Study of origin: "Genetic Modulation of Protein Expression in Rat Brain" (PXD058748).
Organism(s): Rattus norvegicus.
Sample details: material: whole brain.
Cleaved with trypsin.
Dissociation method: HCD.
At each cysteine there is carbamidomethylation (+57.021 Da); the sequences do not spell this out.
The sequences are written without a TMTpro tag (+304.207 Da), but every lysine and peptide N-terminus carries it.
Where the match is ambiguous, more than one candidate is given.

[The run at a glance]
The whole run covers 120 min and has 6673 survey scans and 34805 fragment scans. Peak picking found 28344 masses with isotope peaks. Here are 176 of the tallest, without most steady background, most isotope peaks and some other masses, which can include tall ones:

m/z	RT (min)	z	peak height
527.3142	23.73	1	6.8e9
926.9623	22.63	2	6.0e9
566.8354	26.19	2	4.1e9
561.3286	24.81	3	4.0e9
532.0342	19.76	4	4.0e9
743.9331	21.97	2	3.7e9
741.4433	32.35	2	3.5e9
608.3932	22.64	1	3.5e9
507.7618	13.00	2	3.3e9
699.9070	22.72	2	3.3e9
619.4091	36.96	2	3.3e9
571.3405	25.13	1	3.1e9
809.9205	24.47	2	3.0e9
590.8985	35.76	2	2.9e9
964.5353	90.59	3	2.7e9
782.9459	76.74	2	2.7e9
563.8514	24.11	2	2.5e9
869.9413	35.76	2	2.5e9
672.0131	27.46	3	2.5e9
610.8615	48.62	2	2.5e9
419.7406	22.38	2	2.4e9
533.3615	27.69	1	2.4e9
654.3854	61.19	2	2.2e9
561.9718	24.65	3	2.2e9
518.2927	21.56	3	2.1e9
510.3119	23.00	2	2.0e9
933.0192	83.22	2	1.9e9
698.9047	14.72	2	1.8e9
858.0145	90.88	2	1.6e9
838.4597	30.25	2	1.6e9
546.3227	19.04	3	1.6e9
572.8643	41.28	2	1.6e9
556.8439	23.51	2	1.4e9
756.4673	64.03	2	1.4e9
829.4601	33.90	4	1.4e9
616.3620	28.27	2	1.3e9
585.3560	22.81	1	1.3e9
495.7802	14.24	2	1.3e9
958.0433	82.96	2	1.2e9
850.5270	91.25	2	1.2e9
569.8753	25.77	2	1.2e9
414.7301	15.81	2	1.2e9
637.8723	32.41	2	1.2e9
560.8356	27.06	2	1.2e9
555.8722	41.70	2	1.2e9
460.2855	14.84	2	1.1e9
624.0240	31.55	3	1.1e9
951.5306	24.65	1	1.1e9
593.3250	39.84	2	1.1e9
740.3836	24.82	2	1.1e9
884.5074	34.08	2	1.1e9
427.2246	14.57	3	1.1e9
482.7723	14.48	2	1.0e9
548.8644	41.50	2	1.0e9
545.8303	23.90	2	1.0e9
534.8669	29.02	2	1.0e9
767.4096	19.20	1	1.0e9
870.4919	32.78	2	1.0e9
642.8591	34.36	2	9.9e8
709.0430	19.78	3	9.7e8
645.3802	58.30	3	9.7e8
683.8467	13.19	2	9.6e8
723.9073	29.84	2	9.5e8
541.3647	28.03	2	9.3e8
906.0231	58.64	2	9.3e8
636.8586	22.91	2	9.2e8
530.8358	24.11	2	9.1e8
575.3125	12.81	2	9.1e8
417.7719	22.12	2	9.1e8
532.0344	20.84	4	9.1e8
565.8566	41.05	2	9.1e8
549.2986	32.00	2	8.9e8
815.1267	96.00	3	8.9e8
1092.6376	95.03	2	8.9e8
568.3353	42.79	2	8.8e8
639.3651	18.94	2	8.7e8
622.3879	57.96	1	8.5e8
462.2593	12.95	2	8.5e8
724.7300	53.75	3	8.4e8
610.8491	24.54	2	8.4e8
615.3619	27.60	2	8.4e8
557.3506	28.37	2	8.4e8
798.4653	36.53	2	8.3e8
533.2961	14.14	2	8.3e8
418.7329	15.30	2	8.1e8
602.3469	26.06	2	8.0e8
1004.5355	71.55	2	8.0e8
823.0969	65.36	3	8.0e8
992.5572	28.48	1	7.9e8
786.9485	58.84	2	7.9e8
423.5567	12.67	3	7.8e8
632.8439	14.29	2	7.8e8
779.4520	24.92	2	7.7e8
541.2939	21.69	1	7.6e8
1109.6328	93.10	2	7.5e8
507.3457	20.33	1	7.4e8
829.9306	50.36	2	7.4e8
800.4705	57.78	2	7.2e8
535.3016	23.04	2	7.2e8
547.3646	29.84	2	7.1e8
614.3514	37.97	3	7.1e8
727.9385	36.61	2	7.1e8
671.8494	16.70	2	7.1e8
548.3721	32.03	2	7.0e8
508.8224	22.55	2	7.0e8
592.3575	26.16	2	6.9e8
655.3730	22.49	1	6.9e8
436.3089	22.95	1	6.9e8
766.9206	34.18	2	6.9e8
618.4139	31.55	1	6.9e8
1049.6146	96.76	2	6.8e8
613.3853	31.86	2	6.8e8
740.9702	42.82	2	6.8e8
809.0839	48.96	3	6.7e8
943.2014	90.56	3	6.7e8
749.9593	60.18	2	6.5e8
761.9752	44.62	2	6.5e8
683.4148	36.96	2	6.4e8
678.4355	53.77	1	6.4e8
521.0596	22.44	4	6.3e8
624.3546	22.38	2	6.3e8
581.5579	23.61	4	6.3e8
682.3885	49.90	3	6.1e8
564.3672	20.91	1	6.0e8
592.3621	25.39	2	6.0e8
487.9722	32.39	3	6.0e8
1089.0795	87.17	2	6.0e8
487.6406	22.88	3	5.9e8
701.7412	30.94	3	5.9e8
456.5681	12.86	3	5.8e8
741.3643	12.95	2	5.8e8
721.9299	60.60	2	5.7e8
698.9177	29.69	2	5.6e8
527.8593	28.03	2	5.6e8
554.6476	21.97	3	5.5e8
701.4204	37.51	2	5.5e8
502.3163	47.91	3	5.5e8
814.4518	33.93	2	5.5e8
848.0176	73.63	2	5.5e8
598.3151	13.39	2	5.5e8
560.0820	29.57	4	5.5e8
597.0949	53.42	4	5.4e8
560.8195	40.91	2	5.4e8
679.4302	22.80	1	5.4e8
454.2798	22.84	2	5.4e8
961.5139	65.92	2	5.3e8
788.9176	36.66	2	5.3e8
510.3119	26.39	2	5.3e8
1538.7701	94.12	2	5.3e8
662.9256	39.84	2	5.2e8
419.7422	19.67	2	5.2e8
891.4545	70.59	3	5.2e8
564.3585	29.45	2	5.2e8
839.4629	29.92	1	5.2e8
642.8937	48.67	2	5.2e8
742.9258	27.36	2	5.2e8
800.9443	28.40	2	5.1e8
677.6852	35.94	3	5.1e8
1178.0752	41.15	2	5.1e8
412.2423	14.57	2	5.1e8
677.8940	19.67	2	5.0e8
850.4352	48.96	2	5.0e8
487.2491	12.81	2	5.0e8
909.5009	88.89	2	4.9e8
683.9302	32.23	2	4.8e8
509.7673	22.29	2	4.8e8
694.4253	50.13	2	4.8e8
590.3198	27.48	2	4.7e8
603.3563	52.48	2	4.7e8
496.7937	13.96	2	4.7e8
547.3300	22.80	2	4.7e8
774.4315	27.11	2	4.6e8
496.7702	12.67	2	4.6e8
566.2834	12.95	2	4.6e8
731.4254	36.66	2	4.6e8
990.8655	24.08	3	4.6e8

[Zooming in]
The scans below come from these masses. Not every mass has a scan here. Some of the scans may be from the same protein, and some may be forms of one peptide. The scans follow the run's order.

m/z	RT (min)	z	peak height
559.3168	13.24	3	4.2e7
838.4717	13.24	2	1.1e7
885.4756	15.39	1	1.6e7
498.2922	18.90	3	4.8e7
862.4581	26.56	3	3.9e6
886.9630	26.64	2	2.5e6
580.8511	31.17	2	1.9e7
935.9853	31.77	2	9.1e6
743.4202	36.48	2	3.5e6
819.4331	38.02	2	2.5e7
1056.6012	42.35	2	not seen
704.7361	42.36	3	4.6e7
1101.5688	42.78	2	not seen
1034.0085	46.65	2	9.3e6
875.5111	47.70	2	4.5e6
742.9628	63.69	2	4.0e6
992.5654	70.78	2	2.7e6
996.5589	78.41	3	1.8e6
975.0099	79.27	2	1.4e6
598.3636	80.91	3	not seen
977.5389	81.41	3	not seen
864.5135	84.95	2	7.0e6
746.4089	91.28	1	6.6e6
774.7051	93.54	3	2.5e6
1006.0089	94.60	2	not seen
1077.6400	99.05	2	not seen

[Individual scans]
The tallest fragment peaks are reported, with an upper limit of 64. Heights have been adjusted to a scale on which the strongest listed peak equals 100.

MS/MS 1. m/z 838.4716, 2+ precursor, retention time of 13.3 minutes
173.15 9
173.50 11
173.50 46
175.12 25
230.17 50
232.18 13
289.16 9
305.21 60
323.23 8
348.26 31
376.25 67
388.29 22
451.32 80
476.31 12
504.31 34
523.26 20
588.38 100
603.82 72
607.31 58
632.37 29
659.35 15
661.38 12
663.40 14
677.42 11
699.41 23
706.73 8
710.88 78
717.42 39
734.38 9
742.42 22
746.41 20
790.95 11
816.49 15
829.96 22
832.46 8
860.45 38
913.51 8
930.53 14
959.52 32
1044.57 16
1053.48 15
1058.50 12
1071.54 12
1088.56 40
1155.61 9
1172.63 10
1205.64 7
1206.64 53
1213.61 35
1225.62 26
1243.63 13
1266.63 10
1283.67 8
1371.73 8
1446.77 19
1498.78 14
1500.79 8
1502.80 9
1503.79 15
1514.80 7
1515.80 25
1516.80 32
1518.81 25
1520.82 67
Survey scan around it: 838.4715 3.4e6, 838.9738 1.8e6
Matches:
1) AQQNNVEHK - 0.99
Source protein: Small ribosomal subunit protein eS7 (Rps7, P62083)
Peak identities:
* 305.21 = tag ion
* 348.26 = a1
* 376.25 = b1
* 451.32 = y1
* 476.31 = a2
* 504.31 = b2
* 588.38 = y2
* 632.37 = b3
* 699.41 = y3-H2O
* 717.42 = y3
* 746.41 = b4
* 816.49 = y4
* 829.96 = p-NH3^2+
* 832.46 = a5
* 860.45 = b5
* 913.51 = y5-NH3
* 930.53 = y5
* 959.52 = b6
* 1044.57 = y6
* 1071.54 = b7-NH3
* 1088.56 = b7
* 1155.61 = y7-NH3
* 1172.63 = y7
* 1225.62 = b8
* 1283.67 = y8-NH3

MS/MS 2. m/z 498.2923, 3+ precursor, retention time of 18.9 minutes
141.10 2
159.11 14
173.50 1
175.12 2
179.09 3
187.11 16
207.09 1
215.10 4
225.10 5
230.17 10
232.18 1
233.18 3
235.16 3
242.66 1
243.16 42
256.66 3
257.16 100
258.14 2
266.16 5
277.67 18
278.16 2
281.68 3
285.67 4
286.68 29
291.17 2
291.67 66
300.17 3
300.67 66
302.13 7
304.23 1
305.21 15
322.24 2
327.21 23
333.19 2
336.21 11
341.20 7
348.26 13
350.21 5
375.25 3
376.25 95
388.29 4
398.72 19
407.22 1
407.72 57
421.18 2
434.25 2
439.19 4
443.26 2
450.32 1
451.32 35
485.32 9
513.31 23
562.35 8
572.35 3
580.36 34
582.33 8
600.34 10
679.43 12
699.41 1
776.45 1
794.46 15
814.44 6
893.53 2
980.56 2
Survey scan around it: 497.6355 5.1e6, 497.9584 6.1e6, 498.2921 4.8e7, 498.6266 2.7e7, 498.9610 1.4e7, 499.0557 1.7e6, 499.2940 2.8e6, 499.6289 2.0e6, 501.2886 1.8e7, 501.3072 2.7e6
Matches:
1) AHSVDVEK - 0.99
Source protein: Centriole, cilia and spindle-associated protein (Ccsap, A0ABK0LGN9)
Peak identities:
* 159.11 = internal SV-CO
* 187.11 = internal SV
* 207.09 = internal HS-H2O
* 215.10 = internal VD
* 225.10 = internal HS
* 257.16 = b2^2+
* 281.68 = y2-H2O^2+
* 291.67 = b3-H2O^2+
* 300.67 = b3^2+
* 302.13 = internal SVD
* 305.21 = tag ion
* 341.20 = b4-H2O^2+
* 348.26 = a1
* 350.21 = b4^2+
* 376.25 = b1
* 398.72 = b5-H2O^2+
* 407.72 = b5^2+
* 439.19 = internal HSVD
* 451.32 = y1
* 485.32 = a2
* 513.31 = b2
* 562.35 = y2-H2O
* 572.35 = a3
* 580.36 = y2
* 582.33 = b3-H2O
* 600.34 = b3
* 679.43 = y3
* 699.41 = b4
* 776.45 = y4-H2O
* 794.46 = y4
* 814.44 = b5
* 893.53 = y5
* 980.56 = y6

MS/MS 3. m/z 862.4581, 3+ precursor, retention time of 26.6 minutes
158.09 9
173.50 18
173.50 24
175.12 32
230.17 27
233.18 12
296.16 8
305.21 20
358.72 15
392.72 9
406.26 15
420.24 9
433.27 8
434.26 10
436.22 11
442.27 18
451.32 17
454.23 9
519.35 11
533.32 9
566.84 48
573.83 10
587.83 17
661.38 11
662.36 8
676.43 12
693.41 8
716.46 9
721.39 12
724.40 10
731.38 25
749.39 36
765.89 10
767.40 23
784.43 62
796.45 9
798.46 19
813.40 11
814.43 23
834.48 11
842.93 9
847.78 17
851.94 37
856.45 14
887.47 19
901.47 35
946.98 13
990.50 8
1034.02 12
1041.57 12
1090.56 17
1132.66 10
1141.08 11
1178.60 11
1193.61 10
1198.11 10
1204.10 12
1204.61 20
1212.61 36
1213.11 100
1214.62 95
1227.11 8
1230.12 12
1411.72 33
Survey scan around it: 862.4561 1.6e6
Matches:
1) TLSSPNNRPSGEASVPPTSAVGR - 0.90
Source protein: Ataxin 2-like (Atxn2l, A0A0G2JYE0)
Peak identities:
* 158.09 = y1-NH3
* 175.12 = y1
* 296.16 = internal PPT
* 305.21 = tag ion
* 392.72 = y8^2+
* 406.26 = b1
* 454.23 = internal PPTSA
* 519.35 = b2
* 587.83 = b8^2+
* 693.41 = b4
* 767.40 = y8-NH3
* 784.43 = y8
* 842.93 = b14-H2O^2+
* 851.94 = b14^2+
* 856.45 = p-H2O^3+
* 887.47 = b6-NH3
* 901.47 = b15^2+
* 946.98 = y19^2+
* 990.50 = y20^2+
* 1034.02 = y21^2+
* 1041.57 = y11
* 1090.56 = y22^2+
* 1411.72 = y15

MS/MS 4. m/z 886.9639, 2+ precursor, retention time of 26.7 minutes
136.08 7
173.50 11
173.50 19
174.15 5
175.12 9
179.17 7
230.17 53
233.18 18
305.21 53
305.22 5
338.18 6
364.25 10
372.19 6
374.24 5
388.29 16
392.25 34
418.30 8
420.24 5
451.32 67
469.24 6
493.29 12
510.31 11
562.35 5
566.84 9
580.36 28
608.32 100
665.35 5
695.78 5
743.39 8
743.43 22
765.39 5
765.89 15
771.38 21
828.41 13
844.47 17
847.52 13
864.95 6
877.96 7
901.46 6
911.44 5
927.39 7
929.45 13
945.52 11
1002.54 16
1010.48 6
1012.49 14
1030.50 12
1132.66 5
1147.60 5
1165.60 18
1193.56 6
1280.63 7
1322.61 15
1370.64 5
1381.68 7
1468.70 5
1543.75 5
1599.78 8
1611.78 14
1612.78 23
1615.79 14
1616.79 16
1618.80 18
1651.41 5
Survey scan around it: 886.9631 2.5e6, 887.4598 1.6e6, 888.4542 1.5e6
Matches:
1) STDYGTTYEK - 0.99
Source protein: Sortilin-related VPS10 domain containing receptor 1 (Sorcs1, A0A8I6AEA1)
Peak identities:
* 136.08 = immonium Y
* 305.21 = tag ion
* 364.25 = a1
* 392.25 = b1
* 451.32 = y1
* 493.29 = b2
* 562.35 = y2-H2O
* 580.36 = y2
* 608.32 = b3
* 743.39 = a4
* 743.43 = y3
* 771.38 = b4
* 828.41 = b5
* 844.47 = y4
* 877.96 = p-H2O^2+
* 901.46 = a6
* 911.44 = b6-H2O
* 929.45 = b6
* 945.52 = y5
* 1002.54 = y6
* 1012.49 = b7-H2O
* 1030.50 = b7
* 1147.60 = y7-H2O
* 1165.60 = y7
* 1193.56 = b8
* 1280.63 = y8
* 1322.61 = b9
* 1381.68 = y9

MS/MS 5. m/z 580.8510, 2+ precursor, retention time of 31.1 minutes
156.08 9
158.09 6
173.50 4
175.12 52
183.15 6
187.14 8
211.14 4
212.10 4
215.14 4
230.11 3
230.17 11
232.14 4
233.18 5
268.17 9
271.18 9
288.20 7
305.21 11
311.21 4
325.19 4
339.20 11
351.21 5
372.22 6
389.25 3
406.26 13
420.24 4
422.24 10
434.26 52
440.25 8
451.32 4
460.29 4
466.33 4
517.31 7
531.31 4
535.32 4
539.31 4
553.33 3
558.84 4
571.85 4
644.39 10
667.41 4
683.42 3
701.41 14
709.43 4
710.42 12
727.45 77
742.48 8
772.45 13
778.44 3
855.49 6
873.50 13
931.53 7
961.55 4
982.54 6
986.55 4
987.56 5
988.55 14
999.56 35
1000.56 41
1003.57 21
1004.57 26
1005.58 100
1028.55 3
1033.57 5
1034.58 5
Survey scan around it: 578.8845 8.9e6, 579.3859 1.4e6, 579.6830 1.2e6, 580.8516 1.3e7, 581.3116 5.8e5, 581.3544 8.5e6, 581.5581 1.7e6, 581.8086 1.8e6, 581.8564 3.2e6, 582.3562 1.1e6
Matches:
1) EPLGATIR - 0.99
Source protein: MAGUK p55 subfamily member 3 (Mpp3, O88954)
Peak identities:
* 158.09 = y1-NH3
* 175.12 = y1
* 183.15 = internal PL-CO
* 187.14 = internal TI-CO
* 211.14 = internal PL
* 212.10 = internal GAT-H2O
* 215.14 = internal TI
* 230.11 = internal GAT
* 268.17 = internal PLG
* 271.18 = y2-NH3
* 288.20 = y2
* 305.21 = tag ion
* 339.20 = internal PLGA
* 372.22 = y3-NH3
* 389.25 = y3
* 406.26 = a1
* 434.26 = b1
* 440.25 = internal PLGAT
* 460.29 = y4
* 517.31 = y5
* 531.31 = b2
* 553.33 = internal PLGATI
* 571.85 = p-H2O^2+
* 644.39 = b3
* 701.41 = b4
* 709.43 = y7-H2O
* 710.42 = y7-NH3
* 727.45 = y7
* 772.45 = b5
* 855.49 = b6-H2O
* 873.50 = b6

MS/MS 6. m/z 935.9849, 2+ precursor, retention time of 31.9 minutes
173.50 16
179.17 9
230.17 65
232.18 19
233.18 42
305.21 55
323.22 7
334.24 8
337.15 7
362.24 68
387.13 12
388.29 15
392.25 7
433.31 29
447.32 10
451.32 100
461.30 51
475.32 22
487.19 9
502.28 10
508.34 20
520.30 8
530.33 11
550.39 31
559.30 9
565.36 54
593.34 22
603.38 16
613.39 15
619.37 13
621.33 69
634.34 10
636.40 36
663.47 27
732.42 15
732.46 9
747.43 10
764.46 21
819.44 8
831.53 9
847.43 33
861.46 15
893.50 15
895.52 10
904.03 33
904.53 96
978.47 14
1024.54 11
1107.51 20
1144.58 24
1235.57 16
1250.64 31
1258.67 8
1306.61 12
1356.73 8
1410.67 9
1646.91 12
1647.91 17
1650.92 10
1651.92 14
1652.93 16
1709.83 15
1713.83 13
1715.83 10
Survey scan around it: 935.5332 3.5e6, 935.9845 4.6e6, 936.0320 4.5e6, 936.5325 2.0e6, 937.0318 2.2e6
Matches:
1) GVCPEMEQAGGK - 0.99
Source protein: Metabotropic glutamate receptor 7 (Grm7, P35400)
Peak identities:
* 305.21 = tag ion
* 334.24 = a1
* 362.24 = b1
* 387.13 = internal CPE
* 433.31 = a2
* 451.32 = y1
* 461.30 = b2
* 487.19 = internal PEME
* 508.34 = y2
* 565.36 = y3
* 593.34 = a3
* 619.37 = y4-NH3
* 621.33 = b3
* 636.40 = y4
* 747.43 = y5-NH3
* 764.46 = y5
* 819.44 = a5
* 847.43 = b5
* 893.50 = y6
* 978.47 = b6
* 1024.54 = y7
* 1107.51 = b7
* 1235.57 = b8
* 1250.64 = y9
* 1306.61 = b9
* 1410.67 = y10

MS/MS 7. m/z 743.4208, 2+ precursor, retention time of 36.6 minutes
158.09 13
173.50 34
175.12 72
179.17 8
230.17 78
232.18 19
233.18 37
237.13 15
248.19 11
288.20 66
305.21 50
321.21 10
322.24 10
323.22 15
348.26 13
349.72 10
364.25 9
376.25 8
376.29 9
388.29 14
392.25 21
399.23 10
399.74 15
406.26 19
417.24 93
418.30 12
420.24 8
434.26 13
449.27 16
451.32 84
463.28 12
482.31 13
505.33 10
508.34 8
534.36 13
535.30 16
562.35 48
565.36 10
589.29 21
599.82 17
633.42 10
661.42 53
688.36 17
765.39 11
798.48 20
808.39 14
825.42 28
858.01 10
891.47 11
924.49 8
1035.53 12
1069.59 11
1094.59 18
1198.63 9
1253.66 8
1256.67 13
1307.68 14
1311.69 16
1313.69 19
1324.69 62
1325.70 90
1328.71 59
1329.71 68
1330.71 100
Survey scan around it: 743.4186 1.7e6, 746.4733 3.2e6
Matches:
1) SGLVHVGDELR - 0.99
Source protein: MAGUK p55 subfamily member 3 (Mpp3, O88954)
Peak identities:
* 158.09 = y1-NH3
* 175.12 = y1
* 288.20 = y2
* 305.21 = tag ion
* 364.25 = a1
* 392.25 = b1
* 399.23 = y3-H2O
* 399.74 = b5^2+
* 417.24 = y3
* 449.27 = b2
* 534.36 = a3
* 535.30 = b8^2+
* 562.35 = b3
* 589.29 = y5
* 599.82 = b9^2+
* 633.42 = a4
* 661.42 = b4
* 688.36 = y6
* 798.48 = b5
* 808.39 = y7-NH3
* 825.42 = y7
* 924.49 = y8
* 1069.59 = b8
* 1094.59 = y10
* 1198.63 = b9

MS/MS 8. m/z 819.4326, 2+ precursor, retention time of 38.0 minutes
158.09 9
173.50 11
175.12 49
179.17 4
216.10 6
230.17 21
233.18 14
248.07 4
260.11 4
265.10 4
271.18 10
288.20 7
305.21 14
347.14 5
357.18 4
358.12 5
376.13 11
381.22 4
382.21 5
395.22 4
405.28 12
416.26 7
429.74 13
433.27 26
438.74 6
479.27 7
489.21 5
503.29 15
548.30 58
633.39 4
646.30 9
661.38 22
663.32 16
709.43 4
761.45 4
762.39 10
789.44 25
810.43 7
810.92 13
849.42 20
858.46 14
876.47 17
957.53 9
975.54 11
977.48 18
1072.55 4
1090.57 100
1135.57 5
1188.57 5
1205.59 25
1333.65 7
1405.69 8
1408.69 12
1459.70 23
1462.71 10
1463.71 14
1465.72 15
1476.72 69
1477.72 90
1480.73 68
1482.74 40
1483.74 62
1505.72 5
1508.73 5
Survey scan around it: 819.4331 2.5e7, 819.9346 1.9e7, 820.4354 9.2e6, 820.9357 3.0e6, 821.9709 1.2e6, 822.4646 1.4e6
Matches:
1) QDLQSVCSQLR - 0.99
Source protein: MAGUK p55 subfamily member 3 (Mpp3, O88954)
Peak identities:
* 158.09 = y1-NH3
* 175.12 = y1
* 216.10 = internal QS
* 248.07 = internal CS
* 260.11 = internal VC
* 271.18 = y2-NH3
* 288.20 = y2
* 305.21 = tag ion
* 347.14 = internal SVC
* 357.18 = internal DLQ
* 358.12 = internal CSQ-H2O
* 376.13 = internal CSQ
* 405.28 = a1
* 416.26 = y3
* 433.27 = b1
* 489.21 = internal CSQL
* 503.29 = y4
* 548.30 = b2
* 633.39 = a3
* 646.30 = y5-NH3
* 661.38 = b3
* 663.32 = y5
* 761.45 = a4
* 762.39 = y6
* 789.44 = b4
* 810.43 = p-H2O^2+
* 810.92 = p-NH3^2+
* 849.42 = y7
* 858.46 = b5-H2O
* 876.47 = b5
* 957.53 = b6-H2O
* 975.54 = b6
* 977.48 = y8
* 1072.55 = y9-H2O
* 1090.57 = y9
* 1135.57 = b7
* 1188.57 = y10-NH3
* 1205.59 = y10

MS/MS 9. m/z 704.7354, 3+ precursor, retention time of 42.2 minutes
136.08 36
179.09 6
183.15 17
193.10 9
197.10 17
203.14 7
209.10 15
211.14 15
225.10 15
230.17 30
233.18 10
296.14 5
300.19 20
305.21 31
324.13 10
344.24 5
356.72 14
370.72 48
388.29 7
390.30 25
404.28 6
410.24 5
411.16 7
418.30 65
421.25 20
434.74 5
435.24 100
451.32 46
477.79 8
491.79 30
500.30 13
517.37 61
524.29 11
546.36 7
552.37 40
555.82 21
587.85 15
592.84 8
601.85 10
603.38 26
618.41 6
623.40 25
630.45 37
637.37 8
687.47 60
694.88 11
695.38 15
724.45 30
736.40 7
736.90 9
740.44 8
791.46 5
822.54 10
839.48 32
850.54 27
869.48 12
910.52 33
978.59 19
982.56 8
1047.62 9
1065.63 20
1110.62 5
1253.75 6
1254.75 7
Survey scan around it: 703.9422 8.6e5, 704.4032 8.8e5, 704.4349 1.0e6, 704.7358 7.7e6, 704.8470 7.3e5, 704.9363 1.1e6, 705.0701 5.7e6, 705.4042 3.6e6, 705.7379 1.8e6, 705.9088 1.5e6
Matches:
1) IVIGYQSHADTATK - 0.99
Source protein: Eukaryotic translation initiation factor 4E (Eif4e, P63074)
Peak identities:
* 136.08 = immonium Y
* 197.10 = internal SH-CO
* 209.10 = internal HA
* 225.10 = internal SH
* 296.14 = internal SHA
* 305.21 = tag ion
* 324.13 = internal HAD
* 390.30 = a1
* 411.16 = internal SHAD
* 418.30 = b1
* 451.32 = y1
* 517.37 = b2
* 524.29 = y7^2+
* 552.37 = y2
* 592.84 = b8-H2O^2+
* 601.85 = b8^2+
* 623.40 = y3
* 630.45 = b3
* 637.37 = b9^2+
* 687.47 = b4
* 694.88 = b10^2+
* 695.38 = b10^2+ iso1
* 724.45 = y4
* 736.40 = b11-H2O^2+
* 736.90 = b11-H2O^2+ iso1
* 822.54 = a5
* 839.48 = y5
* 850.54 = b5
* 910.52 = y6
* 978.59 = b6
* 1047.62 = b7-H2O
* 1065.63 = b7

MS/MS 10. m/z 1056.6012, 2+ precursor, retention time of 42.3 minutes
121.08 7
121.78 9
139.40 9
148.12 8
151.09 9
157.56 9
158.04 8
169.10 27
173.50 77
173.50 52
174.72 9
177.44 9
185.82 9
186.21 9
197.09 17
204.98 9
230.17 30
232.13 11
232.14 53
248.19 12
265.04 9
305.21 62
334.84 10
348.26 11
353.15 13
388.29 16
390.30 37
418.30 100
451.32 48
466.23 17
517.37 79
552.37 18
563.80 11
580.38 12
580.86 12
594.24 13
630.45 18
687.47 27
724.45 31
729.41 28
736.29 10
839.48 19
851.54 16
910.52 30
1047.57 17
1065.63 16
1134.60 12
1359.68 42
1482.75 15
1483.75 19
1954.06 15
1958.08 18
The same neutral mass as scan 9, in a different charge state and at about the same time. Shared peaks include scan 9's b3, b4, b7, y1, y2, y4, y5 and y6.
Matches:
1) IVIGYQSHADTATK - 0.99
Source protein: Eukaryotic translation initiation factor 4E (Eif4e, P63074)
Peak identities:
* 305.21 = tag ion
* 390.30 = a1
* 418.30 = b1
* 451.32 = y1
* 517.37 = b2
* 552.37 = y2
* 630.45 = b3
* 687.47 = b4
* 724.45 = y4
* 839.48 = y5
* 910.52 = y6
* 1047.57 = y7
* 1065.63 = b7
* 1134.60 = y8
* 1482.75 = y11
* 1483.75 = y11 iso1

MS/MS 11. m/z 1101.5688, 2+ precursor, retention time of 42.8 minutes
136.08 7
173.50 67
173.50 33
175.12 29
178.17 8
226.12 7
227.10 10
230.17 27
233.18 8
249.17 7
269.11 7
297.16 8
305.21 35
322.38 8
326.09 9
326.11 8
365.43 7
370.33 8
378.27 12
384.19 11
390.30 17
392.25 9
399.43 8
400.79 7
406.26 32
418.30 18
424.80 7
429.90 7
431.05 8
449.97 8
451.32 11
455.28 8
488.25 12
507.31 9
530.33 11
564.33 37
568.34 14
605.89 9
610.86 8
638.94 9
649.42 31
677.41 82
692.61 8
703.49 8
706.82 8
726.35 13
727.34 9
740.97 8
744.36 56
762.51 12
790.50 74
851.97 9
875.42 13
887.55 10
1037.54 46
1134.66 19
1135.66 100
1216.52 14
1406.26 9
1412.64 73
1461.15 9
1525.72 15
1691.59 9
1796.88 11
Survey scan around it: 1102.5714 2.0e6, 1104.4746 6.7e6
Matches:
1) TTGLLPVNNEDQQSPER - 0.99
Source protein: Uncharacterized protein RGD1310509_predicted (Ccp110, A6I8I5)
Peak identities:
* 175.12 = y1
* 227.10 = internal PE
* 305.21 = tag ion
* 378.27 = a1
* 384.19 = y3-NH3
* 406.26 = b1
* 488.25 = y4
* 507.31 = b2
* 564.33 = b3
* 649.42 = a4
* 677.41 = b4
* 706.82 = y12^2+
* 726.35 = y6-H2O
* 727.34 = y6-NH3
* 744.36 = y6
* 762.51 = a5
* 790.50 = b5
* 887.55 = b6
* 1216.52 = y10
* 1412.64 = y12
* 1525.72 = y13
* 1796.88 = y16

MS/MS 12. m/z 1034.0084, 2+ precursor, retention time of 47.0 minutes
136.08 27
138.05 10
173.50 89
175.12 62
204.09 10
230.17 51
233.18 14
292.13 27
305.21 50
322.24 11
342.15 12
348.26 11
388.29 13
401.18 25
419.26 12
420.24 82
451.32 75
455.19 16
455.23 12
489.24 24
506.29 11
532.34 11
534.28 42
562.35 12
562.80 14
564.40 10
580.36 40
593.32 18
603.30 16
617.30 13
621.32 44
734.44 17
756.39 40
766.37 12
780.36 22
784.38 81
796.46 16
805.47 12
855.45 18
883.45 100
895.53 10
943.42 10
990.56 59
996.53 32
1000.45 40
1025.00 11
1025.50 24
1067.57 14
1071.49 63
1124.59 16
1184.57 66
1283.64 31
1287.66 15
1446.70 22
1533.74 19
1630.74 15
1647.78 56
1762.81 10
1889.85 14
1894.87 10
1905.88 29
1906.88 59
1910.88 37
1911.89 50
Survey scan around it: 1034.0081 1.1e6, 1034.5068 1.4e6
Matches:
1) DNSYVIAGYYQANER - 0.99
Source protein: ER membrane protein complex subunit 8 (Emc8, Q5FVL2)
Peak identities:
* 136.08 = immonium Y
* 175.12 = y1
* 292.13 = internal YQ
* 305.21 = tag ion
* 401.18 = y3-NH3
* 420.24 = b1
* 455.19 = internal YYQ
* 489.24 = y4
* 506.29 = a2
* 534.28 = b2
* 593.32 = a3
* 603.30 = b3-H2O
* 617.30 = y5
* 621.32 = b3
* 756.39 = a4
* 766.37 = b4-H2O
* 780.36 = y6
* 784.38 = b4
* 855.45 = a5
* 883.45 = b5
* 943.42 = y7
* 996.53 = b6
* 1000.45 = y8
* 1025.00 = p-H2O^2+
* 1025.50 = p-NH3^2+
* 1067.57 = b7
* 1071.49 = y9
* 1124.59 = b8
* 1184.57 = y10
* 1283.64 = y11
* 1287.66 = b9
* 1446.70 = y12
* 1533.74 = y13
* 1630.74 = y14-NH3
* 1647.78 = y14

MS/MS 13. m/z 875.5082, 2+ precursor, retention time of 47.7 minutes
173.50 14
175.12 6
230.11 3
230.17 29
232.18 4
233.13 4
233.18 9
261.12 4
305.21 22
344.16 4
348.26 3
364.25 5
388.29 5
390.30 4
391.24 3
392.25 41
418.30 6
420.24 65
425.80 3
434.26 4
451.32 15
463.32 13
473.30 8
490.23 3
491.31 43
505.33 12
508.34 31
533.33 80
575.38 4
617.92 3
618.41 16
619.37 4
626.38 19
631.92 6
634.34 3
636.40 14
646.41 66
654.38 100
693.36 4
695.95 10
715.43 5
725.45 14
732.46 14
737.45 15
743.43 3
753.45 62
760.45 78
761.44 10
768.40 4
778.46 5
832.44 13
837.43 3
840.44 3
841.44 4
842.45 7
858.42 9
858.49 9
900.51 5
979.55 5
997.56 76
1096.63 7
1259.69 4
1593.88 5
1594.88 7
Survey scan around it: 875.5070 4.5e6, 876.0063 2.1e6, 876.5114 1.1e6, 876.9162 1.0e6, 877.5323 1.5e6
Matches:
1) SVYVPYTQGK - 0.99
Source protein: Beta-secretase 1 (Bace1, P56819)
Peak identities:
* 230.11 = internal TQ
* 233.13 = internal PY-CO
* 261.12 = internal PY
* 305.21 = tag ion
* 364.25 = a1
* 392.25 = b1
* 451.32 = y1
* 463.32 = a2
* 473.30 = b2-H2O
* 490.23 = internal PYTQ
* 491.31 = b2
* 508.34 = y2
* 619.37 = y3-NH3
* 626.38 = a3
* 636.40 = y3
* 654.38 = b3
* 725.45 = a4
* 737.45 = y4
* 753.45 = b4
* 900.51 = y5
* 979.55 = y6-H2O
* 997.56 = y6
* 1096.63 = y7
* 1259.69 = y8

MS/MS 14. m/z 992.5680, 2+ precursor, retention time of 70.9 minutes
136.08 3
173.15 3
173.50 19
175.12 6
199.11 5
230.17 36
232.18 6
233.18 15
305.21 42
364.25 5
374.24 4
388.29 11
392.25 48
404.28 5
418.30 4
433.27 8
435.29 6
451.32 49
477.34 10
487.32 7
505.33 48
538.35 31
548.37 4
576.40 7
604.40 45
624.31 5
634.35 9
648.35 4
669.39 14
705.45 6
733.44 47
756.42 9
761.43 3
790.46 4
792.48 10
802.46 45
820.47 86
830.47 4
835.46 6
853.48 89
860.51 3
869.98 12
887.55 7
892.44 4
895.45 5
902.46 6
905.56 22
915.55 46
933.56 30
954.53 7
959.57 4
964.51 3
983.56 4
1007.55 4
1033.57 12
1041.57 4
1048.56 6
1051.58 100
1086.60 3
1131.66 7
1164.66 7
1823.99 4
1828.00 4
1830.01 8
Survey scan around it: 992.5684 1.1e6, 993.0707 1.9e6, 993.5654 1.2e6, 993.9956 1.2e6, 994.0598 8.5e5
Matches:
1) SLVESIPTPSMSK - 0.99
Source protein: Pyrophosphatase (Inorganic) 2 (Predicted), isoform CRA_b (Ppa2_predicted, A6HVU9)
Peak identities:
* 199.11 = internal PT
* 305.21 = tag ion
* 364.25 = a1
* 392.25 = b1
* 451.32 = y1
* 477.34 = a2
* 487.32 = b2-H2O
* 505.33 = b2
* 538.35 = y2
* 576.40 = a3
* 604.40 = b3
* 669.39 = y3
* 705.45 = a4
* 733.44 = b4
* 756.42 = y4
* 792.48 = a5
* 802.46 = b5-H2O
* 820.47 = b5
* 835.46 = y5-H2O
* 853.48 = y5
* 905.56 = a6
* 915.55 = b6-H2O
* 933.56 = b6
* 954.53 = y6
* 983.56 = p-H2O^2+
* 1033.57 = y7-H2O
* 1051.58 = y7
* 1131.66 = b8
* 1164.66 = y8

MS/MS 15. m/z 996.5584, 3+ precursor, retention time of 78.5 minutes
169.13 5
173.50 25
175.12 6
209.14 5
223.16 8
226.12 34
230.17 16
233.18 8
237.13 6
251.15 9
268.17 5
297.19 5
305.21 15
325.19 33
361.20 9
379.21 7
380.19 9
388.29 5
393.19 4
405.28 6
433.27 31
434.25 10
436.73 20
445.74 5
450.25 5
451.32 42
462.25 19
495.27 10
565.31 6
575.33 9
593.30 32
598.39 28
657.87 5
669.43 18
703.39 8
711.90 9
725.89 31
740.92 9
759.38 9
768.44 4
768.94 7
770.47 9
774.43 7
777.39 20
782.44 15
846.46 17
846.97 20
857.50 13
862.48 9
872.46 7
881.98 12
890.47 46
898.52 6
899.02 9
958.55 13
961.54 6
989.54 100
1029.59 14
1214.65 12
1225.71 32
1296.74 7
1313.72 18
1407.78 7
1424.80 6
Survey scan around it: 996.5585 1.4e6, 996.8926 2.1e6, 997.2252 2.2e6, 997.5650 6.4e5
Matches:
1) QCPSIVPQVHIQAPVATSTAFK - 0.99
Source protein: GPRIN family member 3 (Gprin3, A0ABK0LZG4)
Peak identities:
* 209.14 = internal VH-CO
* 223.16 = internal HI-CO
* 226.12 = internal PQ
* 237.13 = internal VH
* 251.15 = internal HI
* 268.17 = internal APV
* 305.21 = tag ion
* 325.19 = internal VPQ
* 379.21 = internal HIQ
* 405.28 = a1
* 433.27 = b1
* 450.25 = internal HIQA
* 451.32 = y1
* 462.25 = internal PQVH
* 565.31 = a2
* 575.33 = internal PQVHI
* 593.30 = b2
* 598.39 = y2
* 669.43 = y3
* 703.39 = internal PQVHIQ
* 725.89 = b10^2+
* 759.38 = b4-H2O
* 770.47 = y4
* 777.39 = b4
* 782.44 = b11^2+
* 846.46 = b12^2+
* 846.97 = b12^2+ iso1
* 857.50 = y5
* 862.48 = a5
* 872.46 = b5-H2O
* 881.98 = b13^2+
* 890.47 = b5
* 958.55 = y6
* 961.54 = a6
* 989.54 = b6
* 1029.59 = y7
* 1214.65 = b8
* 1225.71 = y9
* 1296.74 = y10
* 1313.72 = b9
* 1407.78 = y11-NH3
* 1424.80 = y11

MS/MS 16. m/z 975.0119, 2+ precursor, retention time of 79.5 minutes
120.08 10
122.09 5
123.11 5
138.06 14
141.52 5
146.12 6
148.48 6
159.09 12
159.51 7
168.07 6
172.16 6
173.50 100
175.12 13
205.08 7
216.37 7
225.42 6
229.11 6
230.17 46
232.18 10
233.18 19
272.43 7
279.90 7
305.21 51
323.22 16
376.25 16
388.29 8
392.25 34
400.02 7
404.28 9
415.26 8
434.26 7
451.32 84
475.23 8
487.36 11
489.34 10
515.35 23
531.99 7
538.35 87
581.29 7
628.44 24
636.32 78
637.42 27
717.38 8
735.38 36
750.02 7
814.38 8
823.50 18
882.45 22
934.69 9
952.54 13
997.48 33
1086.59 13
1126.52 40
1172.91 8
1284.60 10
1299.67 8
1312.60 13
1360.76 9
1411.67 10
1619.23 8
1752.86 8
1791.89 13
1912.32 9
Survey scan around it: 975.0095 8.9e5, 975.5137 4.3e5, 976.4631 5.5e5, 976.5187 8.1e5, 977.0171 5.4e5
Matches:
1) SEDVFDEWVSK - 0.99
Source protein: Oxysterol-binding protein (Osbpl3, D3ZHZ3)
Peak identities:
* 120.08 = immonium F
* 159.09 = immonium W
* 305.21 = tag ion
* 392.25 = b1
* 451.32 = y1
* 538.35 = y2
* 636.32 = b3
* 637.42 = y3
* 717.38 = b4-H2O
* 735.38 = b4
* 823.50 = y4
* 882.45 = b5
* 952.54 = y5
* 997.48 = b6
* 1126.52 = b7
* 1284.60 = a8
* 1312.60 = b8
* 1411.67 = b9

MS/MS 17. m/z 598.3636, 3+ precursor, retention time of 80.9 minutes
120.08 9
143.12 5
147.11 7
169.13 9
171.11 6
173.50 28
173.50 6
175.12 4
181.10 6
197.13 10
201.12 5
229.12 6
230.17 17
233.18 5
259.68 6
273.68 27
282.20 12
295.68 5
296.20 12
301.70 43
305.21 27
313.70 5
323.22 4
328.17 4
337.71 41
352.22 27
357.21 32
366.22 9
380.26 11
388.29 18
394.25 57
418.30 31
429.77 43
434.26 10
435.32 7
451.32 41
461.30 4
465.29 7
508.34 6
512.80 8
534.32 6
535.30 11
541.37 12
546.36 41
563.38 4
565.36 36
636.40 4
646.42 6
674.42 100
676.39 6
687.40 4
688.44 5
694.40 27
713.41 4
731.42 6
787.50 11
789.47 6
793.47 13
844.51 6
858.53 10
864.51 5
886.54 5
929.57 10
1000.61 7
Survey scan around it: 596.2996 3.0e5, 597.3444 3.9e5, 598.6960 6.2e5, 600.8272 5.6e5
Matches:
1) LQQIAAAVENK - 0.99
Source protein: Plexin-B1 (Plxnb1, D3ZDX5)
Peak identities:
* 305.21 = tag ion
* 418.30 = b1
* 451.32 = y1
* 546.36 = b2
* 565.36 = y2
* 646.42 = a3
* 674.42 = b3
* 676.39 = y3-H2O
* 694.40 = y3
* 787.50 = b4
* 793.47 = y4
* 858.53 = b5
* 864.51 = y5
* 929.57 = b6
* 1000.61 = b7

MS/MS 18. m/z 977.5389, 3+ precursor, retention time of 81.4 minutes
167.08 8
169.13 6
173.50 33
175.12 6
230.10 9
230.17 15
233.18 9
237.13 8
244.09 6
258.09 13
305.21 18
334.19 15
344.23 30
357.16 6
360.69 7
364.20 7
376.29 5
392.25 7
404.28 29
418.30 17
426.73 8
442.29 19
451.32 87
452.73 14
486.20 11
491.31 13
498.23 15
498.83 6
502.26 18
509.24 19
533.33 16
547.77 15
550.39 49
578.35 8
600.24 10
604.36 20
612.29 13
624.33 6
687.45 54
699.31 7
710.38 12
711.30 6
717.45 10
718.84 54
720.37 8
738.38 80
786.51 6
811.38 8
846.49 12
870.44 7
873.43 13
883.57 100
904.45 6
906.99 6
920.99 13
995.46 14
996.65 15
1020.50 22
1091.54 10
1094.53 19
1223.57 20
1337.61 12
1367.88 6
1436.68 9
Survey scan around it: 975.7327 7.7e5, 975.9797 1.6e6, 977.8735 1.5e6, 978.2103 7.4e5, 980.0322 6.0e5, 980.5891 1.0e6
Matches:
1) VSSCPCVENVQGSLLIPVHVK - 0.99
Source protein: Plexin-B1 (Plxnb1, D3ZDX5)
Peak identities:
* 230.10 = internal CP-CO
* 237.13 = internal VH
* 244.09 = internal EN
* 258.09 = internal CP
* 305.21 = tag ion
* 334.19 = internal PVH
* 344.23 = y3^2+
* 357.16 = internal PCV
* 376.29 = a1
* 404.28 = b1
* 442.29 = y5^2+
* 451.32 = y1
* 486.20 = internal PCVE
* 491.31 = b2
* 498.83 = y6^2+
* 550.39 = y2
* 578.35 = b3
* 600.24 = internal PCVEN
* 687.45 = y3
* 699.31 = internal PCVENV
* 710.38 = a4
* 720.37 = b4-H2O
* 738.38 = b4
* 786.51 = y4
* 883.57 = y5
* 995.46 = b6
* 996.65 = y6
* 1094.53 = b7
* 1223.57 = b8
* 1337.61 = b9
* 1436.68 = b10

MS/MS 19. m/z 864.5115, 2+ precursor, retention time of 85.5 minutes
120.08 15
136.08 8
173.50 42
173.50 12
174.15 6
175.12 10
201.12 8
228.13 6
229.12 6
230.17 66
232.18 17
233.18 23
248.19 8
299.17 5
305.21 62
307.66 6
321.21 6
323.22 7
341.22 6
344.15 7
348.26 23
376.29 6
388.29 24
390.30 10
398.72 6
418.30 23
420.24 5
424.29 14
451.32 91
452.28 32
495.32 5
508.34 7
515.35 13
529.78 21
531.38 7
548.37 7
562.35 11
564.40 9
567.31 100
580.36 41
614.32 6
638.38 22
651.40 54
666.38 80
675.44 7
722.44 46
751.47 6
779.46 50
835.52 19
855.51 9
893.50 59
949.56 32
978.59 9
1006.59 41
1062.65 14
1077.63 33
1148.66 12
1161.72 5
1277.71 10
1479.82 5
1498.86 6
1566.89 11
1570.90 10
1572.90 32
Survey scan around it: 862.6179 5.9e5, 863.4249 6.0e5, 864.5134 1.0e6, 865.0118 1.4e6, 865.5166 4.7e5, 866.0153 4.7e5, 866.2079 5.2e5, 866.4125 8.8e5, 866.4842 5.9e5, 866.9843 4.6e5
Matches:
1) FDVINLAAEK - 0.99
Source protein: 5'-AMP-activated protein kinase subunit gamma-1 (Prkag1, P80385)
Peak identities:
* 120.08 = immonium F
* 228.13 = internal IN
* 299.17 = internal NLA
* 305.21 = tag ion
* 341.22 = internal INL
* 424.29 = a1
* 451.32 = y1
* 452.28 = b1
* 562.35 = y2-H2O
* 567.31 = b2
* 580.36 = y2
* 638.38 = a3
* 651.40 = y3
* 666.38 = b3
* 722.44 = y4
* 751.47 = a4
* 779.46 = b4
* 835.52 = y5
* 855.51 = p-H2O^2+
* 893.50 = b5
* 949.56 = y6
* 978.59 = a6
* 1006.59 = b6
* 1062.65 = y7
* 1077.63 = b7
* 1148.66 = b8
* 1161.72 = y8
* 1277.71 = b9

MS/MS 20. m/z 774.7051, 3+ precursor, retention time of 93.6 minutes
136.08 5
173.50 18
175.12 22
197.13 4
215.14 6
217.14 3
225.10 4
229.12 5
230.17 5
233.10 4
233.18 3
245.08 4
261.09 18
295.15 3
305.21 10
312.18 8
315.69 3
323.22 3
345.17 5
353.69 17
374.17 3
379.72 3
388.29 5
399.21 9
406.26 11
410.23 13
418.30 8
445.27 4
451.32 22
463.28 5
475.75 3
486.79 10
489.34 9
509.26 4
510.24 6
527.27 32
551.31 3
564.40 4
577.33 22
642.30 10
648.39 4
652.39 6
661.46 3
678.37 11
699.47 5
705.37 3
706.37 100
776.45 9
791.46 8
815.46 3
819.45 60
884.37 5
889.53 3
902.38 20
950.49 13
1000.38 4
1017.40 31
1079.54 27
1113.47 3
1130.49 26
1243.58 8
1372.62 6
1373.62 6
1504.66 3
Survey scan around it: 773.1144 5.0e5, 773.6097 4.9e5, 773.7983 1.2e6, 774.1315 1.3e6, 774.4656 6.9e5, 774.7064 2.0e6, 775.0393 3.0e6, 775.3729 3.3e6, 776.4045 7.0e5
Matches:
1) TGNELMEILDEMDQSHR - 0.99
Source protein: Zinc finger TRAF-type-containing protein 1 (Zftraf1, P0DW89)
Peak identities:
* 175.12 = y1
* 225.10 = internal SH
* 229.12 = internal LD
* 233.10 = internal ME-CO
* 245.08 = internal DE
* 261.09 = internal ME
* 295.15 = y2-NH3
* 305.21 = tag ion
* 312.18 = y2
* 374.17 = internal ELM
* 399.21 = y3
* 406.26 = b1
* 445.27 = b2-H2O
* 463.28 = b2
* 509.26 = y4-H2O
* 510.24 = y4-NH3
* 527.27 = y4
* 577.33 = b3
* 642.30 = y5
* 678.37 = a4
* 706.37 = b4
* 791.46 = a5
* 819.45 = b5
* 884.37 = y7-H2O
* 902.38 = y7
* 950.49 = b6
* 1000.38 = y8-NH3
* 1017.40 = y8
* 1079.54 = b7
* 1113.47 = y9-NH3
* 1130.49 = y9
* 1243.58 = y10
* 1372.62 = y11
* 1373.62 = y11 iso1

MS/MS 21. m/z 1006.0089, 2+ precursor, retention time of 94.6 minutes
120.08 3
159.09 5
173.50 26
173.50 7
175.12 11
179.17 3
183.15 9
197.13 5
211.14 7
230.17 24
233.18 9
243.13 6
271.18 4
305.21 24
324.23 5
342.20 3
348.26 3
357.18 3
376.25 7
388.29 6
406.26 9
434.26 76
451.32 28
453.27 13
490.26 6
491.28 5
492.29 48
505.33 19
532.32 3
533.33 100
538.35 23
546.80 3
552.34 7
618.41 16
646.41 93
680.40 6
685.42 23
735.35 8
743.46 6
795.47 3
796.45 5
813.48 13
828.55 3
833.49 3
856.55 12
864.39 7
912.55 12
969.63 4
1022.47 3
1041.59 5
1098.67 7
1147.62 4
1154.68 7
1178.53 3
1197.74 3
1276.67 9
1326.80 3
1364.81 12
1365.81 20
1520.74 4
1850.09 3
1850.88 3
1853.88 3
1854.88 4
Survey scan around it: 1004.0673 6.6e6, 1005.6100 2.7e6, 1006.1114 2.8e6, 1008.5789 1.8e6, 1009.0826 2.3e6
Matches:
1) ADEDEWQLLDGFIR - 0.99
Source protein: GATOR1 complex protein DEPDC5 (Depdc5, A0A8I5YBC5)
Peak identities:
* 120.08 = immonium F
* 159.09 = immonium W
* 175.12 = y1
* 271.18 = y2-NH3
* 305.21 = tag ion
* 348.26 = a1
* 376.25 = b1
* 491.28 = b2
* 492.29 = y4
* 735.35 = b4
* 833.49 = y7
* 864.39 = b5
* 1147.62 = y9
* 1178.53 = b7
* 1276.67 = y10
* 1520.74 = y12

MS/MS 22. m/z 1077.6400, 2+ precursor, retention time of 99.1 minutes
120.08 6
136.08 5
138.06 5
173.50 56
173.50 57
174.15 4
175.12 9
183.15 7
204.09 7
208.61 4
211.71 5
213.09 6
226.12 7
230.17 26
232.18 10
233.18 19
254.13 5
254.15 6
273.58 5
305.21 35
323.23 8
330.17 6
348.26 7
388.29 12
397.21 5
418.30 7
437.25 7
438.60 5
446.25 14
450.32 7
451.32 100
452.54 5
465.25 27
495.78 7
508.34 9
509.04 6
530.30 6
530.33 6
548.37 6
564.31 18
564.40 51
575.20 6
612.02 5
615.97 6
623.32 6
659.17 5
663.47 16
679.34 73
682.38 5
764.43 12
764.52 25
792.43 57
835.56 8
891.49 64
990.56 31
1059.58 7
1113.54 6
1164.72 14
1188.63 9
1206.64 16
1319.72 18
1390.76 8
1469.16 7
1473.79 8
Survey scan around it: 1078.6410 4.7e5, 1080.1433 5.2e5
Matches:
1) CVDLVVSELATVIK - 0.99
Source protein: Isoform 2 of Dynamin-2 (Dnm2, P39052-2)
Peak identities:
* 305.21 = tag ion
* 330.17 = internal SEL
* 437.25 = a1
* 451.32 = y1
* 465.25 = b1
* 564.31 = b2
* 564.40 = y2
* 663.47 = y3
* 679.34 = b3
* 764.43 = a4
* 764.52 = y4
* 792.43 = b4
* 835.56 = y5
* 891.49 = b5
* 990.56 = b6
* 1059.58 = b7-H2O
* 1164.72 = y8
* 1188.63 = b8-H2O
* 1206.64 = b8
* 1319.72 = b9
* 1390.76 = b10
* 1473.79 = b11-H2O

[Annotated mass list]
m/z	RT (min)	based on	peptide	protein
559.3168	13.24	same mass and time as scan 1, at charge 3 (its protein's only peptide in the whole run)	AQQNNVEHK	Rps7 (rests on one peptide)
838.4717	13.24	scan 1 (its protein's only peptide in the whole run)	AQQNNVEHK	Rps7 (rests on one peptide)
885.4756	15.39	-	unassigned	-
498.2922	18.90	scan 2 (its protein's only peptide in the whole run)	AHSVDVEK	Ccsap (rests on one peptide)
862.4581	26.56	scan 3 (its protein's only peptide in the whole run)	TLSSPNNRPSGEASVPPTSAVGR	Atxn2l (rests on one peptide)
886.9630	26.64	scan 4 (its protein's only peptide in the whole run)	STDYGTTYEK	Sorcs1 (rests on one peptide)
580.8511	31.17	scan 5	EPLGATIR	Mpp3
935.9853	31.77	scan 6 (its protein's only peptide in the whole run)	GVCPEMEQAGGK	Grm7 (rests on one peptide)
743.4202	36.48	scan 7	SGLVHVGDELR	Mpp3
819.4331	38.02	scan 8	QDLQSVCSQLR	Mpp3
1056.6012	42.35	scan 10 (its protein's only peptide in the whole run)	IVIGYQSHADTATK	Eif4e (rests on one peptide)
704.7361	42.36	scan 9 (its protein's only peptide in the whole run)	IVIGYQSHADTATK	Eif4e (rests on one peptide)
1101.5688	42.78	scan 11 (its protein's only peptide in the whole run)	TTGLLPVNNEDQQSPER	Ccp110 (rests on one peptide)
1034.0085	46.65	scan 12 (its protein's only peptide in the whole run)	DNSYVIAGYYQANER	Emc8 (rests on one peptide)
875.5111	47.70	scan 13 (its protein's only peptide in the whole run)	SVYVPYTQGK	Bace1 (rests on one peptide)
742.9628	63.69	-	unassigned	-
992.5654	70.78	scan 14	SLVESIPTPSMSK	Pyrophosphatase (Inorganic) 2 (Predicted), isoform CRA_b (A6HVU9)
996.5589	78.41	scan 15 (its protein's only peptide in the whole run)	QCPSIVPQVHIQAPVATSTAFK	Gprin3 (rests on one peptide)
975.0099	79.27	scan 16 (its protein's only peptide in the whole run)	SEDVFDEWVSK	Osbpl3 (rests on one peptide)
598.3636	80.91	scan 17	LQQIAAAVENK	Plxnb1
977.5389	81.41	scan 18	VSSCPCVENVQGSLLIPVHVK	Plxnb1
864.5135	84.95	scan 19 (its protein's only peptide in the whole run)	FDVINLAAEK	Prkag1 (rests on one peptide)
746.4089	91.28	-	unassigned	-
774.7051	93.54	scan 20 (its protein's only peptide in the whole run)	TGNELMEILDEMDQSHR	Zftraf1 (rests on one peptide)
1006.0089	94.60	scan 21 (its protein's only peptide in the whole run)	ADEDEWQLLDGFIR	Depdc5 (rests on one peptide)
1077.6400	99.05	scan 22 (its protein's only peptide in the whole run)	CVDLVVSELATVIK	Dnm2 (rests on one peptide)

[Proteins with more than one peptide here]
- Scans 5, 7 and 8: 3 peptides of MAGUK p55 subfamily member 3 (Mpp3, O88954). These scans cover residues 145-152, 174-184 and 556-566 of its 585 residues.
- Scans 17 and 18: 2 peptides of Plexin-B1 (Plxnb1, D3ZDX5). These scans cover residues 908-928 and 2107-2117 of its 2121 residues.